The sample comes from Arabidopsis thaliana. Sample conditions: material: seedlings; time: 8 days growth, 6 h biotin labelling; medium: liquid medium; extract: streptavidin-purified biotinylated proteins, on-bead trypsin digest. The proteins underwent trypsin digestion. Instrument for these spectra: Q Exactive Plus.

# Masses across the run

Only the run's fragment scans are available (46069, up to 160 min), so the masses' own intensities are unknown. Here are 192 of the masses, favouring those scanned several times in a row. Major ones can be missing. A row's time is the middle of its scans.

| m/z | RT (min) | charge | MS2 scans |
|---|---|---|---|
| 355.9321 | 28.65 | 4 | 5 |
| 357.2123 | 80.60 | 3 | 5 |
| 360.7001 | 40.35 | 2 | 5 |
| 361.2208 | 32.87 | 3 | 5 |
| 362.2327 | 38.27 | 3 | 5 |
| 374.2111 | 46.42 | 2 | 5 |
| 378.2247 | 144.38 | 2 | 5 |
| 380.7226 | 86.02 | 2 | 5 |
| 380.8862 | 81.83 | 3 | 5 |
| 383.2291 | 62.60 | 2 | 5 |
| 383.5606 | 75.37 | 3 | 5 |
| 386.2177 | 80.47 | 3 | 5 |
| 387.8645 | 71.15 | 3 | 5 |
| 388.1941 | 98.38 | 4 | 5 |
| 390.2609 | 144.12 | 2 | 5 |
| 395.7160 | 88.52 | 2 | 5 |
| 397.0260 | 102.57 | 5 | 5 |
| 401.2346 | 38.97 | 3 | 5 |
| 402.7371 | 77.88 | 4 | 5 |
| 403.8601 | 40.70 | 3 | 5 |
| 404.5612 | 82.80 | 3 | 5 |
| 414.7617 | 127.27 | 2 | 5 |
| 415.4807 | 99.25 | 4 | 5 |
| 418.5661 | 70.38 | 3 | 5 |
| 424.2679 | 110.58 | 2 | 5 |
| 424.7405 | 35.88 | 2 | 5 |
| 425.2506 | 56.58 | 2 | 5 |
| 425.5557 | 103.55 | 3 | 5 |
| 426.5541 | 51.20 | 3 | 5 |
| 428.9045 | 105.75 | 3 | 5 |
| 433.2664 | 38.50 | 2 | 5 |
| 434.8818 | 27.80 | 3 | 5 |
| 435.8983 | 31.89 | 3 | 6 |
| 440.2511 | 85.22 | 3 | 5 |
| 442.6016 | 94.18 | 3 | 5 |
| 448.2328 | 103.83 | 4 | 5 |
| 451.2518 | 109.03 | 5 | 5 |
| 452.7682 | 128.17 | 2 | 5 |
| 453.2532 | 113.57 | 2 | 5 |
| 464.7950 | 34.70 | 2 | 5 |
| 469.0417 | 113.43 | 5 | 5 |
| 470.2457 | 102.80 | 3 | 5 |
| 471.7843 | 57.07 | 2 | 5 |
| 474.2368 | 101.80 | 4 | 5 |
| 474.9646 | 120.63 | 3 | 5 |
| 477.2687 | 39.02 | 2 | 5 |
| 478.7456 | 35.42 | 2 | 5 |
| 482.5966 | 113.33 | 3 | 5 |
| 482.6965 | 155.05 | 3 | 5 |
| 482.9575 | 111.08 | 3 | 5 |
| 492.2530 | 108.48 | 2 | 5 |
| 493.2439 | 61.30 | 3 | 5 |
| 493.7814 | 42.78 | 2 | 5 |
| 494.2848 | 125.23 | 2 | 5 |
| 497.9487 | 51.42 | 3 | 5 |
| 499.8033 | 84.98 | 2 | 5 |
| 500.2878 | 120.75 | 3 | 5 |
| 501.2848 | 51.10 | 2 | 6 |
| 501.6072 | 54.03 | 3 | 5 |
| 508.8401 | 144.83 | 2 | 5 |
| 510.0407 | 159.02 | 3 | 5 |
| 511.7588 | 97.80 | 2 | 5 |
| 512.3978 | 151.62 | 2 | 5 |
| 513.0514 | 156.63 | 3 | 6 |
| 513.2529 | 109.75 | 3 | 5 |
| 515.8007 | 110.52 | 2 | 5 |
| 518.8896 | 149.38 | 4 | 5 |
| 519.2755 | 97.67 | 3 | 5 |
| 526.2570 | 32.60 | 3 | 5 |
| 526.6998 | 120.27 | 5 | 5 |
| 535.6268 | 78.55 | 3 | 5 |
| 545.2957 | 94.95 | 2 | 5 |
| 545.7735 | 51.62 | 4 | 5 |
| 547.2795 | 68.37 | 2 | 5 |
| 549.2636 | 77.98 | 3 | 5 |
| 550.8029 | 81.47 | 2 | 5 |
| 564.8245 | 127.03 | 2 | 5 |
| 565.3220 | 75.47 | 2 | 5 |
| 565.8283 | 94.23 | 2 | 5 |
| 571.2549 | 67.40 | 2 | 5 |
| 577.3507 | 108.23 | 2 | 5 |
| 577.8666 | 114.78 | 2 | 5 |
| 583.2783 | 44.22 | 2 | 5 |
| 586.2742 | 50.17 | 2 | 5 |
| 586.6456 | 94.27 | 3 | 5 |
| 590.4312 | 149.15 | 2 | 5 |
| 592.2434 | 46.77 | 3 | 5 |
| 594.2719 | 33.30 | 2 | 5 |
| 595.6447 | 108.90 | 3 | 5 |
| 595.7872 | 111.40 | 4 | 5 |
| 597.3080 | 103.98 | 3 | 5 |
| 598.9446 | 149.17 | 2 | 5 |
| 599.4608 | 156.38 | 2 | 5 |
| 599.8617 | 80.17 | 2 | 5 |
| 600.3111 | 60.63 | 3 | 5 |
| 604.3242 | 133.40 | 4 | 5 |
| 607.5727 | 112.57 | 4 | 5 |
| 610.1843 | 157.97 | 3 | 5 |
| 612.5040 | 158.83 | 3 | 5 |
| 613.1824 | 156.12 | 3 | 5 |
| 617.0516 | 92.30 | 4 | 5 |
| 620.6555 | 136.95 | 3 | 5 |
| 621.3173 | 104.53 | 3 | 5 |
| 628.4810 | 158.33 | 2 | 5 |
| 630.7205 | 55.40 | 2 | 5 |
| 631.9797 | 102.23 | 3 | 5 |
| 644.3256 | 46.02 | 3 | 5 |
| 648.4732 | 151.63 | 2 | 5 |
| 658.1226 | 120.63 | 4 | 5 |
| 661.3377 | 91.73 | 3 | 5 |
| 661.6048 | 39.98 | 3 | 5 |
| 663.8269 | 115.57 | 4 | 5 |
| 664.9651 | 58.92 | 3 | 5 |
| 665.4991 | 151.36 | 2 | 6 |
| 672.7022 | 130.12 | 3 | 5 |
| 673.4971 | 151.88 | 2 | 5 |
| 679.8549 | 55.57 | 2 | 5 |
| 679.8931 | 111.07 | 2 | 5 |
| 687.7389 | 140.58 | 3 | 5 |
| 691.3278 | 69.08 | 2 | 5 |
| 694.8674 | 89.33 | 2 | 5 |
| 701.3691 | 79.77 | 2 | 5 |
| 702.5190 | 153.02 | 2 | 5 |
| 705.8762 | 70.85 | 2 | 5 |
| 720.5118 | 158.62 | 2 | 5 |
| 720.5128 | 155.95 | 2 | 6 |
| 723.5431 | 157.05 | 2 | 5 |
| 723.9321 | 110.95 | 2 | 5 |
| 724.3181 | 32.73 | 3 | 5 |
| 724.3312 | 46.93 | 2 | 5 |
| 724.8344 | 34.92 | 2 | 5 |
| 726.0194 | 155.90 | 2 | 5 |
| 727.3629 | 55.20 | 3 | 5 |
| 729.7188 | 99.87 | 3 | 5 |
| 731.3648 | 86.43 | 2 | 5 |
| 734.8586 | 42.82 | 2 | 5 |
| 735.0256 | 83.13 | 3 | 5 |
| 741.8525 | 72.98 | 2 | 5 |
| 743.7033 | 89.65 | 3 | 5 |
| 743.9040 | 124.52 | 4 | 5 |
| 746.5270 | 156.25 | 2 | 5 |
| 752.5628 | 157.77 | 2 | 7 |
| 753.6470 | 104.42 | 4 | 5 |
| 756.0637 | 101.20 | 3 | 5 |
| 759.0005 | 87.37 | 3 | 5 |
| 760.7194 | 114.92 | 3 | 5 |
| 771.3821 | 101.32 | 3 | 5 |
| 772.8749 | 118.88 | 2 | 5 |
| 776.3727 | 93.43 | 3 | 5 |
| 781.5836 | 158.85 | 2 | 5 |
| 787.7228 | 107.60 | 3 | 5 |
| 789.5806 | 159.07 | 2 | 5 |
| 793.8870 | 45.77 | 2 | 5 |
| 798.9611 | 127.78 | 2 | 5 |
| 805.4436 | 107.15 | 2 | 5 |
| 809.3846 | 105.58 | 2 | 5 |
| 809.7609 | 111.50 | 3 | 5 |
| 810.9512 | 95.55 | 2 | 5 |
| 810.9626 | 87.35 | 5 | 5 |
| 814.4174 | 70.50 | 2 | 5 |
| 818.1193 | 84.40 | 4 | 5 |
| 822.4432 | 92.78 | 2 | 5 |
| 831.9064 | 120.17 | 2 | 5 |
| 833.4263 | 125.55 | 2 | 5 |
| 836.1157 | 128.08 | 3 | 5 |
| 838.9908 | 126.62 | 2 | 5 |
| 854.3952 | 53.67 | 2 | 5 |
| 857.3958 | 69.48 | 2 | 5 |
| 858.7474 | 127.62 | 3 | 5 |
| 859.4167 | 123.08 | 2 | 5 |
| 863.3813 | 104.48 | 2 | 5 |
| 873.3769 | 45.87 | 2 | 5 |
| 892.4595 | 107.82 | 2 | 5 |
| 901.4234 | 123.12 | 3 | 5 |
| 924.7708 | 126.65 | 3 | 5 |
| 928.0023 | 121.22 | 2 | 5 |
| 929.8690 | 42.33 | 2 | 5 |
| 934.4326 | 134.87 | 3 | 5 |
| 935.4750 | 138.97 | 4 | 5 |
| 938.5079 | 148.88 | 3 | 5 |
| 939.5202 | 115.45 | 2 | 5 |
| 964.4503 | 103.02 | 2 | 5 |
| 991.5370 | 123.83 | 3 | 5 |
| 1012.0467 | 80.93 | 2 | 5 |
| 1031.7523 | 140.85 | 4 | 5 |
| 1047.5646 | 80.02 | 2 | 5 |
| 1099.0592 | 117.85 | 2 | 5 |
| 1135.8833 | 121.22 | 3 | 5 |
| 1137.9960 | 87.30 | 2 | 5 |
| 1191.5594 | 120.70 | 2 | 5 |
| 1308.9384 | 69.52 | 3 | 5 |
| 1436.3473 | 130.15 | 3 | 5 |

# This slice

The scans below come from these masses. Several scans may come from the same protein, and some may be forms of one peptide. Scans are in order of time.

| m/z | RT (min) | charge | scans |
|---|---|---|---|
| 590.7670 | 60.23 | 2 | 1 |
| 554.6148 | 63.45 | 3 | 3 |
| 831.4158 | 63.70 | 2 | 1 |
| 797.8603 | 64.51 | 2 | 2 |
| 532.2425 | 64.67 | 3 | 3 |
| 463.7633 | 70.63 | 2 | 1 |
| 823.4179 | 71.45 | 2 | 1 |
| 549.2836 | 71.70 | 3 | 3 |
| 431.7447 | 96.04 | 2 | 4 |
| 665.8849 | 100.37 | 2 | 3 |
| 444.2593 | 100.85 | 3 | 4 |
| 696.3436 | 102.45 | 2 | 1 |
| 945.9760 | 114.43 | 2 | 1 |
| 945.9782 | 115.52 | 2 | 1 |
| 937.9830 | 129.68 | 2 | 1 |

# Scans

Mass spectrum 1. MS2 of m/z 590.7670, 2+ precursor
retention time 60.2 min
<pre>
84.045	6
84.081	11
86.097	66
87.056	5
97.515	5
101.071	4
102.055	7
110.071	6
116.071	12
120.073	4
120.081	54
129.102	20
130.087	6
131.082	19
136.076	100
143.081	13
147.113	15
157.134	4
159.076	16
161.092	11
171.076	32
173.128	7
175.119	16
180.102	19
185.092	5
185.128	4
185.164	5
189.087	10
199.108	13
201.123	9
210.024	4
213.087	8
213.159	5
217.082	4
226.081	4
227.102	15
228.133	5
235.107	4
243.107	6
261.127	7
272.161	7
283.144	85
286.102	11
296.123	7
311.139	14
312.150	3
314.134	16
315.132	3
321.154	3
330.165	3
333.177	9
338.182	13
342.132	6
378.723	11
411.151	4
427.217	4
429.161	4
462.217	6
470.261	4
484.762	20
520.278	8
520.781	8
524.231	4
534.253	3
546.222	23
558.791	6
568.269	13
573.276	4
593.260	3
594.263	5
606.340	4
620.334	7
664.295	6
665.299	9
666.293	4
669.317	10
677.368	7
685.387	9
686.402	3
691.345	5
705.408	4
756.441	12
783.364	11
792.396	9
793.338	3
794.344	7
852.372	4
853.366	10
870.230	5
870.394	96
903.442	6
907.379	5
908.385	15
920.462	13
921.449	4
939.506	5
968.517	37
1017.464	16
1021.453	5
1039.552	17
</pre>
Assignment: YFSNTTEYR
Conf.: very high
Peak identities: 136.076 -> imm(Y); 870.394 -> y7; 283.144 -> a2; 120.081 -> imm(F); 175.119 -> y1; 1017.464 -> y8; 311.139 -> b2; 568.269 -> y4; 338.182 -> y2; 783.364 -> y6; 669.317 -> y5; 853.366 -> y7-NH3; 102.055 -> imm(E); 84.045 -> imm(E-H2O); 87.056 -> imm(N); 321.154 -> y2-NH3

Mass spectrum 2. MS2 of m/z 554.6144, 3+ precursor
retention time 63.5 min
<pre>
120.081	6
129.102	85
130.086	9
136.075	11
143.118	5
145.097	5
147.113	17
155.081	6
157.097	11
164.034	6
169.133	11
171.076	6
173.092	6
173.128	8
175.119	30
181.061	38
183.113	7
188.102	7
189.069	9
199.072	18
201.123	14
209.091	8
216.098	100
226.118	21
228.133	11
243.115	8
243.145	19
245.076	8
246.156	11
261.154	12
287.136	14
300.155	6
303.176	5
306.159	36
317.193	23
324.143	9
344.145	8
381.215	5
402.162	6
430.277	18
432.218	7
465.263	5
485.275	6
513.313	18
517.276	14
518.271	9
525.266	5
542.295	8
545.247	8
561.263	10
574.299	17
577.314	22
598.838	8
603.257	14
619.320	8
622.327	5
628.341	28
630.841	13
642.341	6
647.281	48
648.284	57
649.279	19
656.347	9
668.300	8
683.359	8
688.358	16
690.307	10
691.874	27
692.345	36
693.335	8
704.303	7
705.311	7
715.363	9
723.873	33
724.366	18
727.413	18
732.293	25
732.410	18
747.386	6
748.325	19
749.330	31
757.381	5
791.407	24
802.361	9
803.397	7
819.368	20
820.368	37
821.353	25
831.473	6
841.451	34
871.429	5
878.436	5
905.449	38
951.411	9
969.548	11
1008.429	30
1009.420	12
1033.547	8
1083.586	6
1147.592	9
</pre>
Assignment: SQADINKNVDM[+15.9949]IAAR
Conf.: very high
Peak identities: 216.098 -> b2; 905.449 -> y8; 692.345 -> y6; 841.451 -> y8-CH4SO; 723.873 -> y13++; 175.119 -> y1; 628.341 -> y6-CH4SO; 691.874 -> y13-CH4SO++; 791.407 -> y7; 317.193 -> y3; 577.314 -> y5; 727.413 -> y7-CH4SO; 430.277 -> y4; 199.072 -> b2-NH3; 513.313 -> y5-CH4SO; 574.299 -> y10++; 688.358 -> y12++; 287.136 -> b3; 517.276 -> y9++; 630.841 -> y11++; 246.156 -> y2; 969.548 -> y9-CH4SO; 1147.592 -> y10; 715.363 -> y13-NH3++; 598.838 -> y11-CH4SO++; 542.295 -> y10-CH4SO++; 1033.547 -> y9; 188.102 -> a2; 485.275 -> y9-CH4SO++; 1083.586 -> y10-CH4SO; 300.155 -> internal ADI; 402.162 -> b4; 871.429 -> b8; 757.381 -> b7; 622.327 -> y11-NH3++

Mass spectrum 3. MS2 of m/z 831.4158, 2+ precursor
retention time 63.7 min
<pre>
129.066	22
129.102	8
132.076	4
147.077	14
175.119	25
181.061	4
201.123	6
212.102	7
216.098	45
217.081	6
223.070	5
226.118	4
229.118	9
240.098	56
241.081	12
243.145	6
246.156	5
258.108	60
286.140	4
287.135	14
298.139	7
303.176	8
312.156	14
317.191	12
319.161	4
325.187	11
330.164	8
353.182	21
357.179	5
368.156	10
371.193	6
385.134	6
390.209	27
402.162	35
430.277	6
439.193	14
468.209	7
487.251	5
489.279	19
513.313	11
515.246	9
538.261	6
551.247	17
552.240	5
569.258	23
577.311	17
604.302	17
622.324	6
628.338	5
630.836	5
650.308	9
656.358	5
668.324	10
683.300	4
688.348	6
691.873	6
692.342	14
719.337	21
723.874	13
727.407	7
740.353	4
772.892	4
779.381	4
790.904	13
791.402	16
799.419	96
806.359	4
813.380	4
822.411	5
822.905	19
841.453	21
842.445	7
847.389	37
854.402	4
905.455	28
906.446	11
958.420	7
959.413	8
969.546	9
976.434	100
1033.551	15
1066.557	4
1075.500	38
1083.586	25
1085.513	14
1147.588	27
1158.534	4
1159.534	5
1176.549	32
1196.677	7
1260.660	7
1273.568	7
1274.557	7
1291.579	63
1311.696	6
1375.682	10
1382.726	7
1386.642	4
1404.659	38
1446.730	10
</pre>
The same neutral mass as scan 2, in a different charge state and at about the same time. The peaks in common include that scan's y6, y7, y8, y9, y10, y11++, y12++ and y13++.
Assignment: SQADINKNVDM[+15.9949]IAAR
Conf.: very high
Peak identities: 799.419 -> precursor-CH4SO++; 216.098 -> b2; 402.162 -> b4; 905.455 -> y8; 1147.588 -> y10; 175.119 -> y1; 1083.586 -> y10-CH4SO; 841.453 -> y8-CH4SO; 822.905 -> precursor-NH3++; 577.311 -> y5; 791.402 -> y7; 1033.551 -> y9; 692.342 -> y6; 1085.513 -> b10; 287.135 -> b3; 723.874 -> y13++; 317.191 -> y3; 513.313 -> y5-CH4SO; 1375.682 -> y12; 1446.730 -> y13; 969.546 -> y9-CH4SO; 515.246 -> b5; 1260.660 -> y11; 727.407 -> y7-CH4SO; 1196.677 -> y11-CH4SO; 1311.696 -> y12-CH4SO; 688.348 -> y12++; 691.873 -> y13-CH4SO++; 385.134 -> b4-NH3; 430.277 -> y4; 622.324 -> y11-NH3++; 246.156 -> y2; 630.836 -> y11++; 822.411 -> precursor-H2O++; 487.251 -> a5; 628.338 -> y6-CH4SO; 656.358 -> y12-CH4SO++; 740.353 -> b7-NH3; 854.402 -> b8-NH3; 779.381 -> y14-NH3++
Another precursor seems to contribute: EQIDTVEQDDVSQR [z=2] - 258.108 -> b2; 303.176 -> y2; 371.193 -> b3; 390.209 -> y3; 489.279 -> y4; 604.302 -> y5; 847.389 -> y7; 976.434 -> y8; 1075.500 -> y9; 1176.549 -> y10; 1291.579 -> y11; 1404.659 -> y12

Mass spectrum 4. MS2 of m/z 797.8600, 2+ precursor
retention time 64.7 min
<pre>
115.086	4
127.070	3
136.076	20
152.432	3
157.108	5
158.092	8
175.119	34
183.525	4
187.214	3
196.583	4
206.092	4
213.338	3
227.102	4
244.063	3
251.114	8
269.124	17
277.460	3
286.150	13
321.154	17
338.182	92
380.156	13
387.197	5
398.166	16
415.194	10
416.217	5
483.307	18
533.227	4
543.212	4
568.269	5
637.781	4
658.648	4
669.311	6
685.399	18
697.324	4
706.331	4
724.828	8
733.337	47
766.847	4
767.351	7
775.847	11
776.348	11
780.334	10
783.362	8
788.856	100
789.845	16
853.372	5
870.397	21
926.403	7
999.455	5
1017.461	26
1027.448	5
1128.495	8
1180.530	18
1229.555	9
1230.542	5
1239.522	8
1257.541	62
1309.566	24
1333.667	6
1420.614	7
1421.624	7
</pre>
Compared with scan 1, the neutral mass is about 414.19 Da heavier. Recurring here: scan 1's y1, y2, y4, y5, y6, y7 and y8.
Assignment: EREYFSNTTEYR
Conf.: very high
Peak identities: 788.856 -> precursor-H2O++; 338.182 -> y2; 1257.541 -> b10; 733.337 -> y11++; 175.119 -> y1; 1017.461 -> y8; 1309.566 -> y10; 870.397 -> y7; 136.076 -> imm(Y); 1180.530 -> y9; 321.154 -> y2-NH3; 269.124 -> b2-NH3; 398.166 -> b3-NH3; 286.150 -> b2; 415.194 -> b3; 724.828 -> y11-NH3++; 783.362 -> y6; 158.092 -> y1-NH3; 1239.522 -> b10-H2O; 1128.495 -> b9; 1421.624 -> b11 isotope; 1420.614 -> b11; 926.403 -> b7; 669.311 -> y5; 999.455 -> y8-H2O; 387.197 -> a3; 853.372 -> y7-NH3; 1027.448 -> b8; 568.269 -> y4; 157.108 -> y1-H2O

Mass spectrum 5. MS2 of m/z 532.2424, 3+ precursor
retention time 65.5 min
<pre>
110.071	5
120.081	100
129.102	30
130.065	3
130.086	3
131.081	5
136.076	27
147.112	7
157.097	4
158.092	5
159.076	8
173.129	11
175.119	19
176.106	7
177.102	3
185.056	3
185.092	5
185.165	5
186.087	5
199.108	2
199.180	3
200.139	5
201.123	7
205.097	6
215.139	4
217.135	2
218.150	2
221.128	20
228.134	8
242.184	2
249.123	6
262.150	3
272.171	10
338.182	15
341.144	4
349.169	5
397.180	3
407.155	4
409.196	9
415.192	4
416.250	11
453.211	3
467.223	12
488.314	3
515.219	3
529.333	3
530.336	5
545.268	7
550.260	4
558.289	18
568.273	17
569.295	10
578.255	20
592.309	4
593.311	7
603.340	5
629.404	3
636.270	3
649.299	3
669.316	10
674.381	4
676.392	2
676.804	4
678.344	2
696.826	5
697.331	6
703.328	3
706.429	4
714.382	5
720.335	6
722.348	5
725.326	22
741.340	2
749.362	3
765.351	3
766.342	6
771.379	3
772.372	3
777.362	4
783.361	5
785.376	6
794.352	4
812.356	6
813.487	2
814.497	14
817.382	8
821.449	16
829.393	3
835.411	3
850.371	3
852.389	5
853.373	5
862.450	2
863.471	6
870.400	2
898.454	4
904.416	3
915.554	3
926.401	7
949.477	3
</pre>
The same neutral mass as scan 4, at another charge. The peaks in common include that scan's b3, b7, y1, y2, y4, y5, y6 and y7.
Assignment: EREYFSNTTEYR
Conf.: very high
Peak identities: 120.081 -> imm(F); 136.076 -> imm(Y); 725.326 -> b5; 578.255 -> b4; 175.119 -> y1; 568.273 -> y4; 338.182 -> y2; 467.223 -> y3; 669.316 -> y5; 926.401 -> b7; 766.342 -> y6-NH3; 812.356 -> b6; 697.331 -> a5; 783.361 -> y6; 853.373 -> y7-NH3; 852.389 -> y7-H2O; 158.092 -> y1-NH3; 794.352 -> b6-H2O; 415.192 -> b3; 550.260 -> y4-H2O; 765.351 -> y6-H2O; 397.180 -> b3-H2O; 870.400 -> y7
Another precursor seems to contribute: SASPADDLMR [z=2] - 159.076 -> b2; 649.299 -> y5; 720.335 -> y6; 817.382 -> y7; 904.416 -> y8

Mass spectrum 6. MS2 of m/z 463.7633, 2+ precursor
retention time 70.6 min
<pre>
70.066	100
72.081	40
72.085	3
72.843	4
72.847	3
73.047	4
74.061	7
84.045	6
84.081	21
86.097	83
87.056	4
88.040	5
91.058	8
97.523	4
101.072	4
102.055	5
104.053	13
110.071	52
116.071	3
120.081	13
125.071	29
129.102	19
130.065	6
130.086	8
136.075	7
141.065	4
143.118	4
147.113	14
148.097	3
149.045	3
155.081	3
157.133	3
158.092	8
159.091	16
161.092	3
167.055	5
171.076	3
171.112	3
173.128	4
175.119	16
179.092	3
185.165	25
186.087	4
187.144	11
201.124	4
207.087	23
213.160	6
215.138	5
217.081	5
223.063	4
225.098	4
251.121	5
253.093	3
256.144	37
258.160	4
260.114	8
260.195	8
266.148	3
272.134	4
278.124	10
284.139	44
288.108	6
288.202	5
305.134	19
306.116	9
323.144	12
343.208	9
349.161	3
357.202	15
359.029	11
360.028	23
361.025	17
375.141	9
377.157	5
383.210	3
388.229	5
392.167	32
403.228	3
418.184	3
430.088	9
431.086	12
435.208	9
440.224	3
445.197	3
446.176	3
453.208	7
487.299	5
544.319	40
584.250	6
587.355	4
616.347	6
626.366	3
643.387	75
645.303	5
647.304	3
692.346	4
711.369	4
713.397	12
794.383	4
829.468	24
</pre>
Assignment: PWVGVVNR
Conf.: very high
Peak identities: 70.066 -> imm(P); 643.387 -> y6; 284.139 -> b2; 72.081 -> imm(V); 544.319 -> y5; 256.144 -> a2; 829.468 -> y7; 175.119 -> y1; 159.091 -> imm(W); 158.092 -> y1-NH3; 487.299 -> y4; 388.229 -> y3; 272.134 -> y2-NH3; 87.056 -> imm(N); 383.210 -> b3; 440.224 -> b4; 626.366 -> y6-NH3

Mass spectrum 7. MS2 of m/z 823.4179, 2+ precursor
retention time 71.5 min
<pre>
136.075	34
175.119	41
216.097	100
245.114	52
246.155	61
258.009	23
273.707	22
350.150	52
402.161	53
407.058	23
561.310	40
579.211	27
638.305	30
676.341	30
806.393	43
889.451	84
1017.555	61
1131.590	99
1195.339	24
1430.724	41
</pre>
Against scan 3, this peptide measures about 16.00 Da lighter. Recurring here: scan 3's b2, b4, y1 and y2. Moved by the same mass: scan 3's y5 to 561.310, y6 to 676.341, y8 to 889.451, y9 to 1017.555, y10 to 1131.590.
Assignment: SQADINKNVDMIAAR
Conf.: very high
Peak identities: 216.097 -> b2; 1131.590 -> y10; 889.451 -> y8; 1017.555 -> y9; 246.155 -> y2; 402.161 -> b4; 1430.724 -> y13; 175.119 -> y1; 561.310 -> y5; 676.341 -> y6

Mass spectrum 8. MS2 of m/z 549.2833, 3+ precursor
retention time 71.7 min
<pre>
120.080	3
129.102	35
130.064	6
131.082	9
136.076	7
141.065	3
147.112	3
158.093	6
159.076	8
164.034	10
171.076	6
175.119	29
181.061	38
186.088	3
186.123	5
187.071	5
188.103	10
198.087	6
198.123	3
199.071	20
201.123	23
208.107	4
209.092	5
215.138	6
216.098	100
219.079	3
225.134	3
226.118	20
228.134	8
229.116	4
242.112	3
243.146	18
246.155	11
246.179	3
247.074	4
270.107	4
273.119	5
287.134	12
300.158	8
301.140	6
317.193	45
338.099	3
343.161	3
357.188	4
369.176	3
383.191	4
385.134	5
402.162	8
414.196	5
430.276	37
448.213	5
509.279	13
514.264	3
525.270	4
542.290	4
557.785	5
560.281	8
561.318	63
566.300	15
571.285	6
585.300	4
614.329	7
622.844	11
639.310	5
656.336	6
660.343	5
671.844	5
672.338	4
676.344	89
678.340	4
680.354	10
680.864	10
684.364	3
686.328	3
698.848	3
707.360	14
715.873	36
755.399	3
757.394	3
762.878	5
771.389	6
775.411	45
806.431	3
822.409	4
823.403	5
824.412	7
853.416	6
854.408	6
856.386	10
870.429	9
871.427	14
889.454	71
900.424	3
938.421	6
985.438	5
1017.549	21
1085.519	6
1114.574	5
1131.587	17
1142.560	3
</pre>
The same neutral mass as scan 7, at another charge and at about the same time. Recurring here: scan 7's b4, y1, y2, y5, y6, y8, y9 and y10.
Assignment: SQADINKNVDMIAAR
Conf.: very high
Peak identities: 216.098 -> b2; 676.344 -> y6; 889.454 -> y8; 561.318 -> y5; 775.411 -> y7; 317.193 -> y3; 430.276 -> y4; 715.873 -> y13++; 175.119 -> y1; 201.123 -> internal DI-CO; 1017.549 -> y9; 199.071 -> b2-NH3; 243.146 -> internal NK; 1131.587 -> y10; 566.300 -> y10++; 871.427 -> b8; 707.360 -> y13-NH3++; 509.279 -> y9++; 287.134 -> b3; 246.155 -> y2; 622.844 -> y11++; 680.354 -> y12++; 188.103 -> a2; 228.134 -> internal IN; 159.076 -> internal AD-CO; 402.162 -> b4; 614.329 -> y11-NH3++; 1085.519 -> b10; 771.389 -> y14-NH3++; 853.416 -> b8-H2O; 198.087 -> b2-H2O; 158.093 -> y1-NH3; 671.844 -> y12-NH3++; 414.196 -> internal ADIN; 187.071 -> internal AD; 385.134 -> b4-NH3; 557.785 -> y10-NH3++; 1114.574 -> y10-NH3; 357.188 -> internal NKN; 229.116 -> internal DI; 247.074 -> internal DM; 270.107 -> b3-NH3; 343.161 -> internal DIN; 219.079 -> internal DM-CO

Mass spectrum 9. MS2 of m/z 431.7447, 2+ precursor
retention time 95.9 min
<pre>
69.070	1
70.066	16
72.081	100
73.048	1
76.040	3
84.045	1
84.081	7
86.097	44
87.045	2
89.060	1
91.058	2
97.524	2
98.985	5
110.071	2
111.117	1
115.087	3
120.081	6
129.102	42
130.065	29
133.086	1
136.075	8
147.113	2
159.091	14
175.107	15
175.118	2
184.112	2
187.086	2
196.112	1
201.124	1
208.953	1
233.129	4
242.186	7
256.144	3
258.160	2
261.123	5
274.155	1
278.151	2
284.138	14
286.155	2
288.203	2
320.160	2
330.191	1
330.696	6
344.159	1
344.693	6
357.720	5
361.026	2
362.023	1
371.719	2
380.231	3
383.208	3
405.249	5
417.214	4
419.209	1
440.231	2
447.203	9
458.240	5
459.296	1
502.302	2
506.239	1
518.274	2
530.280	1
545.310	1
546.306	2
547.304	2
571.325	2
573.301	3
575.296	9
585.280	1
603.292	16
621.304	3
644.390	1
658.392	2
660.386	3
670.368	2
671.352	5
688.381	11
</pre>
Assignment: LKYPWVG
Conf.: high
Peak identities: 72.081 -> imm(V); 86.097 -> imm(L/I); 70.066 -> imm(P); 175.107 -> y2; 159.091 -> imm(W); 284.138 -> internal PW; 688.381 -> b5; 575.296 -> internal KYPW; 447.203 -> internal YPW; 136.075 -> imm(Y); 84.081 -> imm(K-NH3); 242.186 -> b2; 344.693 -> b5++; 671.352 -> b5-NH3; 405.249 -> b3; 458.240 -> y4; 261.123 -> internal YP; 233.129 -> internal YP-CO; 383.208 -> internal PWV; 660.386 -> a5; 621.304 -> y5; 76.040 -> y1; 256.144 -> internal PW-CO; 286.155 -> internal WV; 258.160 -> internal WV-CO; 502.302 -> b4; 670.368 -> b5-H2O; 440.231 -> y4-H2O

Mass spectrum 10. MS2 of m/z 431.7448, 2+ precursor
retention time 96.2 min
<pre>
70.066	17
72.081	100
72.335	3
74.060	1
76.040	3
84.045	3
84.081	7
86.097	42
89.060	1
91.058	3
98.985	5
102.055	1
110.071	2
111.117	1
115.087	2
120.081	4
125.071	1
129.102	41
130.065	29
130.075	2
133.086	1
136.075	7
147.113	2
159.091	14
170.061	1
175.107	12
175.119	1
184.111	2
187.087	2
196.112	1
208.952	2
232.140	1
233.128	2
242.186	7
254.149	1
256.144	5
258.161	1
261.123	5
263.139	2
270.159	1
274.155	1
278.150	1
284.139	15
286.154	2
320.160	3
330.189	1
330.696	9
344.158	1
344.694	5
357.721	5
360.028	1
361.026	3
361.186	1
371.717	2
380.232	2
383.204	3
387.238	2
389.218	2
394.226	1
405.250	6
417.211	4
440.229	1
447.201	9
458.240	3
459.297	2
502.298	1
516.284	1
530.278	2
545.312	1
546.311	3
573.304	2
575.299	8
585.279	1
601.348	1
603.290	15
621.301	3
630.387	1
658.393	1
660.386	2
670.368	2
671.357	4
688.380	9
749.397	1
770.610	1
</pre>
The same precursor as scan 9 and at about the same time. The peaks in common include scan 9's b3, b4, b5, b5++, y1, y2, y4 and y5.
Assignment: LKYPWVG
Conf.: very high
Peak identities: 72.081 -> imm(V); 86.097 -> imm(L/I); 70.066 -> imm(P); 284.139 -> internal PW; 159.091 -> imm(W); 175.107 -> y2; 447.201 -> internal YPW; 688.380 -> b5; 575.299 -> internal KYPW; 136.075 -> imm(Y); 84.081 -> imm(K-NH3); 242.186 -> b2; 405.250 -> b3; 344.694 -> b5++; 256.144 -> internal PW-CO; 261.123 -> internal YP; 671.357 -> b5-NH3; 383.204 -> internal PWV; 76.040 -> y1; 458.240 -> y4; 621.301 -> y5; 233.128 -> internal YP-CO; 286.154 -> internal WV; 660.386 -> a5; 387.238 -> b3-H2O; 389.218 -> internal KYP; 670.368 -> b5-H2O; 502.298 -> b4; 440.229 -> y4-H2O; 258.161 -> internal WV-CO; 361.186 -> y3; 749.397 -> y6; 394.226 -> b6++

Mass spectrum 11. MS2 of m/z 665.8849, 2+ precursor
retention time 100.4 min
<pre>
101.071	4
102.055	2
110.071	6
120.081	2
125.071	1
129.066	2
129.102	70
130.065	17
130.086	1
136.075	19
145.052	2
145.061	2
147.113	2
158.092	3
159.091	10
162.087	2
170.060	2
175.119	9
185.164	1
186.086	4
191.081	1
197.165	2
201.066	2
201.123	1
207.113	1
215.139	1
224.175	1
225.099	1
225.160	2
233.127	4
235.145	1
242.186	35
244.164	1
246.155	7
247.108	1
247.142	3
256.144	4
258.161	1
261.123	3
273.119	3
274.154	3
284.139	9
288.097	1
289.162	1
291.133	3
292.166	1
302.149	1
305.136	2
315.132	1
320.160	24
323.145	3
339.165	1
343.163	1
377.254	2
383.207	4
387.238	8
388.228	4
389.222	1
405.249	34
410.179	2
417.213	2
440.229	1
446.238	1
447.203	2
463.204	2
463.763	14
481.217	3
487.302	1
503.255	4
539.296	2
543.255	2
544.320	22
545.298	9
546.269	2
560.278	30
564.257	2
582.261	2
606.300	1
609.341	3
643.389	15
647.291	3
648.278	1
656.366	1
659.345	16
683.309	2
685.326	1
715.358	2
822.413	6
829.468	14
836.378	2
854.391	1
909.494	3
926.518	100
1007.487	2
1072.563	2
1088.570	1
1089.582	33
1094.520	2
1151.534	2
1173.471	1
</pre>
Relative to scan 6, this peptide measures about 404.24 Da heavier. Shared peaks include scan 6's y1, y3, y4, y5, y6 and y7.
Assignment: LKYPWVGVVNR
Conf.: very high
Peak identities: 926.518 -> y8; 242.186 -> b2; 405.249 -> b3; 1089.582 -> y9; 544.320 -> y5; 136.075 -> imm(Y); 643.389 -> y6; 463.763 -> y8++; 829.468 -> y7; 159.091 -> imm(W); 545.298 -> y9++; 284.139 -> internal PW; 175.119 -> y1; 387.238 -> b3-H2O; 256.144 -> internal PW-CO; 383.207 -> internal PWV; 388.228 -> y3; 233.127 -> internal YP-CO; 261.123 -> internal YP; 909.494 -> y8-NH3; 609.341 -> y10++; 158.092 -> y1-NH3; 225.160 -> b2-NH3; 447.203 -> internal YPW; 1072.563 -> y9-NH3; 539.296 -> internal PWVGV; 546.269 -> internal YPWV; 377.254 -> a3; 224.175 -> b2-H2O; 487.302 -> y4; 289.162 -> y2; 292.166 -> internal KY; 440.229 -> internal PWVG

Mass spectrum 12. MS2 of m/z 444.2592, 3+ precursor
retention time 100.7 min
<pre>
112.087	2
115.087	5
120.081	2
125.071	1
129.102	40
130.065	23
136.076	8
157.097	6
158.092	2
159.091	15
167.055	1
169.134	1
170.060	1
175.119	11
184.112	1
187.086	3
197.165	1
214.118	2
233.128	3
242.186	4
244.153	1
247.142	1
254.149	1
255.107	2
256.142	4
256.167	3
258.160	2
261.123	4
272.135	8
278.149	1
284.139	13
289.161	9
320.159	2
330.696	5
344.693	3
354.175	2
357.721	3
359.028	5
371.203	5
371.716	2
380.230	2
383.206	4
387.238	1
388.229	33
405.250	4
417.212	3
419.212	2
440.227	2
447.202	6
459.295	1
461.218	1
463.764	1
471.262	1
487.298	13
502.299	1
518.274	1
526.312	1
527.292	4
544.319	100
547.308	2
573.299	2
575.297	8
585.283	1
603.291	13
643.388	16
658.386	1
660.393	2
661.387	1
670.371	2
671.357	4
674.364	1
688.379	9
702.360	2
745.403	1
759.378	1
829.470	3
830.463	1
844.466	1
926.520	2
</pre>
Same neutral mass as scan 11, at another charge and at about the same time. Recurring here: that scan's y2, y3, y4, y5, y6, y7, y8 and y8++.
Assignment: LKYPWVGVVNR
Conf.: very high
Peak identities: 544.319 -> y5; 129.102 -> internal VG-CO; 388.229 -> y3; 643.388 -> y6; 159.091 -> imm(W); 284.139 -> internal PW; 487.298 -> y4; 175.119 -> y1; 688.379 -> b5; 289.161 -> y2; 136.076 -> imm(Y); 575.297 -> internal KYPW; 272.135 -> y2-NH3; 447.202 -> internal YPW; 157.097 -> internal VG; 371.203 -> y3-NH3; 242.186 -> b2; 671.357 -> b5-NH3; 405.250 -> b3; 256.142 -> internal PW-CO; 261.123 -> internal YP; 383.206 -> internal PWV; 527.292 -> y5-NH3; 829.470 -> y7; 233.128 -> internal YP-CO; 344.693 -> b5++; 256.167 -> internal VGV; 158.092 -> y1-NH3; 214.118 -> internal VN; 926.520 -> y8; 440.227 -> internal PWVG; 670.371 -> b5-H2O; 112.087 -> imm(R-NH3); 844.466 -> b7; 502.299 -> b4; 387.238 -> b3-H2O; 244.153 -> y4++; 463.764 -> y8++

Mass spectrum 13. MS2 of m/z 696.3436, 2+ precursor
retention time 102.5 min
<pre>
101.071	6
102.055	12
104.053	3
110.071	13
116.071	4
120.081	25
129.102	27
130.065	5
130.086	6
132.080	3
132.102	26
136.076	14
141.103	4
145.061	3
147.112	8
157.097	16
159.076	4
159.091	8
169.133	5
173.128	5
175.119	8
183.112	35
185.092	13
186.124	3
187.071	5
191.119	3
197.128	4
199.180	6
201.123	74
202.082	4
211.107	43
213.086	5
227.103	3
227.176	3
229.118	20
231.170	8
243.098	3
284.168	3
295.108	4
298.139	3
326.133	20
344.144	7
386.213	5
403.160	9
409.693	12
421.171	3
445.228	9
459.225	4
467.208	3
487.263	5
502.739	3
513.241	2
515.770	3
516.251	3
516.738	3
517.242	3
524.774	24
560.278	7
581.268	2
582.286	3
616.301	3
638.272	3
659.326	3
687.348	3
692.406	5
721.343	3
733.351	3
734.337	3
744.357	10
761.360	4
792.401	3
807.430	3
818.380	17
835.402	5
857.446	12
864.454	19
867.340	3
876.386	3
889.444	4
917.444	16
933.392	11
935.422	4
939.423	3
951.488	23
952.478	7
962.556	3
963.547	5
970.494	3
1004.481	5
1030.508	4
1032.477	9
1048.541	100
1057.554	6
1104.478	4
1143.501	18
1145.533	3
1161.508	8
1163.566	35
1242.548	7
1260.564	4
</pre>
Assignment: EVDPSGDRTFGVL
Conf.: very high
Peak identities: 1048.541 -> y10; 201.123 -> a2; 211.107 -> b2-H2O; 1163.566 -> y11; 129.102 -> internal GV-CO; 132.102 -> y1; 120.081 -> imm(F); 524.774 -> y10++; 951.488 -> y9; 326.133 -> b3-H2O; 229.118 -> b2; 864.454 -> y8; 1143.501 -> b11-H2O; 157.097 -> internal GV; 185.092 -> internal PS; 102.055 -> a1; 1161.508 -> b11; 231.170 -> y2; 344.144 -> b3; 692.406 -> y6; 213.086 -> internal DP; 807.430 -> y7; 939.423 -> b9-H2O; 515.770 -> y10-H2O++; 582.286 -> y11++; 145.061 -> internal SG; 513.241 -> internal PSGDR

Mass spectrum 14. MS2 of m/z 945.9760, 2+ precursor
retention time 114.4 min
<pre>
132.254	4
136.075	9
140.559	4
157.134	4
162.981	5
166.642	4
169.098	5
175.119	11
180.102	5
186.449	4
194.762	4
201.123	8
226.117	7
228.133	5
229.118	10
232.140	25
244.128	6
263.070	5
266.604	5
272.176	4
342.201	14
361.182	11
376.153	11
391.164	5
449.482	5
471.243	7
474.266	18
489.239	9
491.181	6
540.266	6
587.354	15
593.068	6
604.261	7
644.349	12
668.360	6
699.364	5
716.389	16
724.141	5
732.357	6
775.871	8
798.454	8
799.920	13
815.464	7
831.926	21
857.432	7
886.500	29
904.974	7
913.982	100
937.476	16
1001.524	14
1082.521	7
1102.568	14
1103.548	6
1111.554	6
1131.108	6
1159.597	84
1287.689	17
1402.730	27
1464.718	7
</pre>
Assignment: IDLM[+15.9949]DKGTDAVEILEGR
Conf.: very high
Peak identities: 913.982 -> precursor-CH4SO++; 1159.597 -> y11; 886.500 -> y8; 1402.730 -> y13; 232.140 -> y2; 831.926 -> y15++; 474.266 -> y4; 1287.689 -> y12; 937.476 -> precursor-NH3++; 716.389 -> y6; 587.354 -> y5; 342.201 -> b3; 1001.524 -> y9; 1102.568 -> y10; 799.920 -> y15-CH4SO++; 644.349 -> y12++; 361.182 -> y3; 175.119 -> y1; 376.153 -> internal DLM[+15.9949]; 229.118 -> b2; 489.239 -> b4; 201.123 -> a2; 815.464 -> y7; 604.261 -> b5; 491.181 -> internal DLM[+15.9949]D; 540.266 -> b5-CH4SO; 244.128 -> internal DK; 668.360 -> b6-CH4SO; 732.357 -> b6; 699.364 -> y6-NH3; 391.164 -> internal M[+15.9949]DK; 263.070 -> internal M[+15.9949]D

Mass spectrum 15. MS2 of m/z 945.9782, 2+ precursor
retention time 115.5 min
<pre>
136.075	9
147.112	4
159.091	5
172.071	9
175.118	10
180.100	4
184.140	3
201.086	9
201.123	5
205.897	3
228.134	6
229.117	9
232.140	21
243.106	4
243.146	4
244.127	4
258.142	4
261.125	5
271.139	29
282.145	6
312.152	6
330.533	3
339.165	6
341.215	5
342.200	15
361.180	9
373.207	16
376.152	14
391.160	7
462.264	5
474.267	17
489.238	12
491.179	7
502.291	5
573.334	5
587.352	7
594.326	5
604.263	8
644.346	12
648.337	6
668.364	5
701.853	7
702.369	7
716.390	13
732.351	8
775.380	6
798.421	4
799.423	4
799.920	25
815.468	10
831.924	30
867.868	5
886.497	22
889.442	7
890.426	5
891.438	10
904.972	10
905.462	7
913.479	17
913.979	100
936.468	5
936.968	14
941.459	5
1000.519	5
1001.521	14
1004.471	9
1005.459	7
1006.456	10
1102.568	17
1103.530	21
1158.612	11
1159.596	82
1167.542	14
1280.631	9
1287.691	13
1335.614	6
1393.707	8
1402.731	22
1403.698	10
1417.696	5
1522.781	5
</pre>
Same precursor as scan 14. Recurring here: that scan's y8, y9, y10, y11, y12, y12++, y13 and y15++.
Assignment: IDLM[+15.9949]DKGTDAVEILEGR
Conf.: very high
Peak identities: 913.979 -> precursor-CH4SO++; 1159.596 -> y11; 831.924 -> y15++; 799.920 -> y15-CH4SO++; 1402.731 -> y13; 886.497 -> y8; 232.140 -> y2; 1102.568 -> y10; 474.267 -> y4; 342.200 -> b3; 1001.521 -> y9; 376.152 -> internal DLM[+15.9949]; 936.968 -> precursor-H2O++; 1287.691 -> y12; 716.390 -> y6; 644.346 -> y12++; 489.238 -> b4; 175.118 -> y1; 815.468 -> y7; 361.180 -> y3; 229.117 -> b2; 604.263 -> b5; 732.351 -> b6; 1005.459 -> b9; 587.352 -> y5; 889.442 -> y16++; 701.853 -> y13++; 491.179 -> internal DLM[+15.9949]D; 775.380 -> y14++; 890.426 -> b8; 261.125 -> internal LM[+15.9949]; 201.123 -> a2; 941.459 -> b9-CH4SO; 668.364 -> b6-CH4SO; 1417.696 -> b13; 798.421 -> y7-NH3; 244.127 -> internal DK

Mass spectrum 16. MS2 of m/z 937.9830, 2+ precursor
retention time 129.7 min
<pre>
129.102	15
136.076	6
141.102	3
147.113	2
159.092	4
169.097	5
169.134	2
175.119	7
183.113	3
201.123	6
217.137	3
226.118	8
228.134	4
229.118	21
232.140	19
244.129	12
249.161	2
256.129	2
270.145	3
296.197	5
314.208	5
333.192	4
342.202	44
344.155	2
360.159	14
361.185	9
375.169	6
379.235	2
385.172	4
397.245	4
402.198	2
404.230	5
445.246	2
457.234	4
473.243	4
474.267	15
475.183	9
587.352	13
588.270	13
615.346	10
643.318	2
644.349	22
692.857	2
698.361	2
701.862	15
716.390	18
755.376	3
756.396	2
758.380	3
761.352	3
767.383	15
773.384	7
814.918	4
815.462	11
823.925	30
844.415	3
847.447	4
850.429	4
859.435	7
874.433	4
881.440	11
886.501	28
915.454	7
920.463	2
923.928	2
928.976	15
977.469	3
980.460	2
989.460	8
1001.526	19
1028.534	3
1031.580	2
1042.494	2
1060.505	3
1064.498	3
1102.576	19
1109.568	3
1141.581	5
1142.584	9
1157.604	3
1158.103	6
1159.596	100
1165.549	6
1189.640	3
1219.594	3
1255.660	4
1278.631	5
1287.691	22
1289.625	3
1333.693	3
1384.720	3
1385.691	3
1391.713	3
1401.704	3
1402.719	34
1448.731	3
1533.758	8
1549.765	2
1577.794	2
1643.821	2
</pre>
Against scan 14, the neutral mass is about 15.99 Da lighter. Shared peaks include scan 14's y7, y8, y9, y10, y11, y12, y12++ and y13. Moved by the same mass, divided by the ion's charge: that scan's b4 to 473.243, b5 to 588.270, y15++ to 823.925.
Assignment: IDLMDKGTDAVEILEGR
Conf.: very high
Peak identities: 1159.596 -> y11; 342.202 -> b3; 1402.719 -> y13; 823.925 -> y15++; 886.501 -> y8; 644.349 -> y12++; 1287.691 -> y12; 229.118 -> b2; 1102.576 -> y10; 232.140 -> y2; 1001.526 -> y9; 716.390 -> y6; 474.267 -> y4; 928.976 -> precursor-H2O++; 767.383 -> y14++; 701.862 -> y13++; 360.159 -> internal DLM; 587.352 -> y5; 588.270 -> b5; 244.129 -> internal DK; 815.462 -> y7; 881.440 -> y16++; 475.183 -> internal DLMD; 361.185 -> y3; 1533.758 -> y14; 989.460 -> b9; 175.119 -> y1; 773.384 -> b7; 201.123 -> a2; 375.169 -> internal MDK; 314.208 -> a3; 1141.581 -> y11-H2O; 874.433 -> b8; 473.243 -> b4; 814.918 -> y15-H2O++; 1385.691 -> y13-NH3; 755.376 -> b7-H2O; 1060.505 -> b10; 1401.704 -> b13; 1384.720 -> y13-H2O; 758.380 -> y14-H2O++; 445.246 -> a4; 344.155 -> y3-NH3; 1042.494 -> b10-H2O; 698.361 -> b6-H2O; 692.857 -> y13-H2O++; 1643.821 -> b15; 402.198 -> internal DKGT

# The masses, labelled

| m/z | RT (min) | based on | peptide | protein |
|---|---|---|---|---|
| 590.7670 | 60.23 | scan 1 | YFSNTTEYR | DRP1A |
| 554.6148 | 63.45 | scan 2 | SQADINKNVDM[+15.9949]IAAR | DRP1A |
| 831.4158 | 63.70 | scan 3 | SQADINKNVDM[+15.9949]IAAR | DRP1A |
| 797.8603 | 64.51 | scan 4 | EREYFSNTTEYR | DRP1A |
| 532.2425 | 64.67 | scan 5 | EREYFSNTTEYR | DRP1A |
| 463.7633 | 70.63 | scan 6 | PWVGVVNR | DRP1A (or a close relative) |
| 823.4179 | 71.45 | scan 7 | SQADINKNVDMIAAR | DRP1A |
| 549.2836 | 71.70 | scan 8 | SQADINKNVDMIAAR | DRP1A |
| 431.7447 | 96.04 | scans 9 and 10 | LKYPWVG | DRP1A (or a close relative) |
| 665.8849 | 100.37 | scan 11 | LKYPWVGVVNR | DRP1A |
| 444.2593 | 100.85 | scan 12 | LKYPWVGVVNR | DRP1A |
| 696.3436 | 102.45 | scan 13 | EVDPSGDRTFGVL | DRP1A |
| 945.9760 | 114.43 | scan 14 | IDLM[+15.9949]DKGTDAVEILEGR | DRP1A |
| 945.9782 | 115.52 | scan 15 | IDLM[+15.9949]DKGTDAVEILEGR | DRP1A |
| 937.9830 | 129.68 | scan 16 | IDLMDKGTDAVEILEGR | DRP1A |

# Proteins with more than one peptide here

- Scans 1, 2, 3, 4, 5, 6, 7, 8, 9, 10, 11, 12, 13, 14, 15 and 16: 8 peptides of Phragmoplastin DRP1A (DRP1A, P42697). These scans cover residues 198-210, 213-229, 233-258 and 261-272 of its 610 residues. 2 of the peptides could also come from a close relative.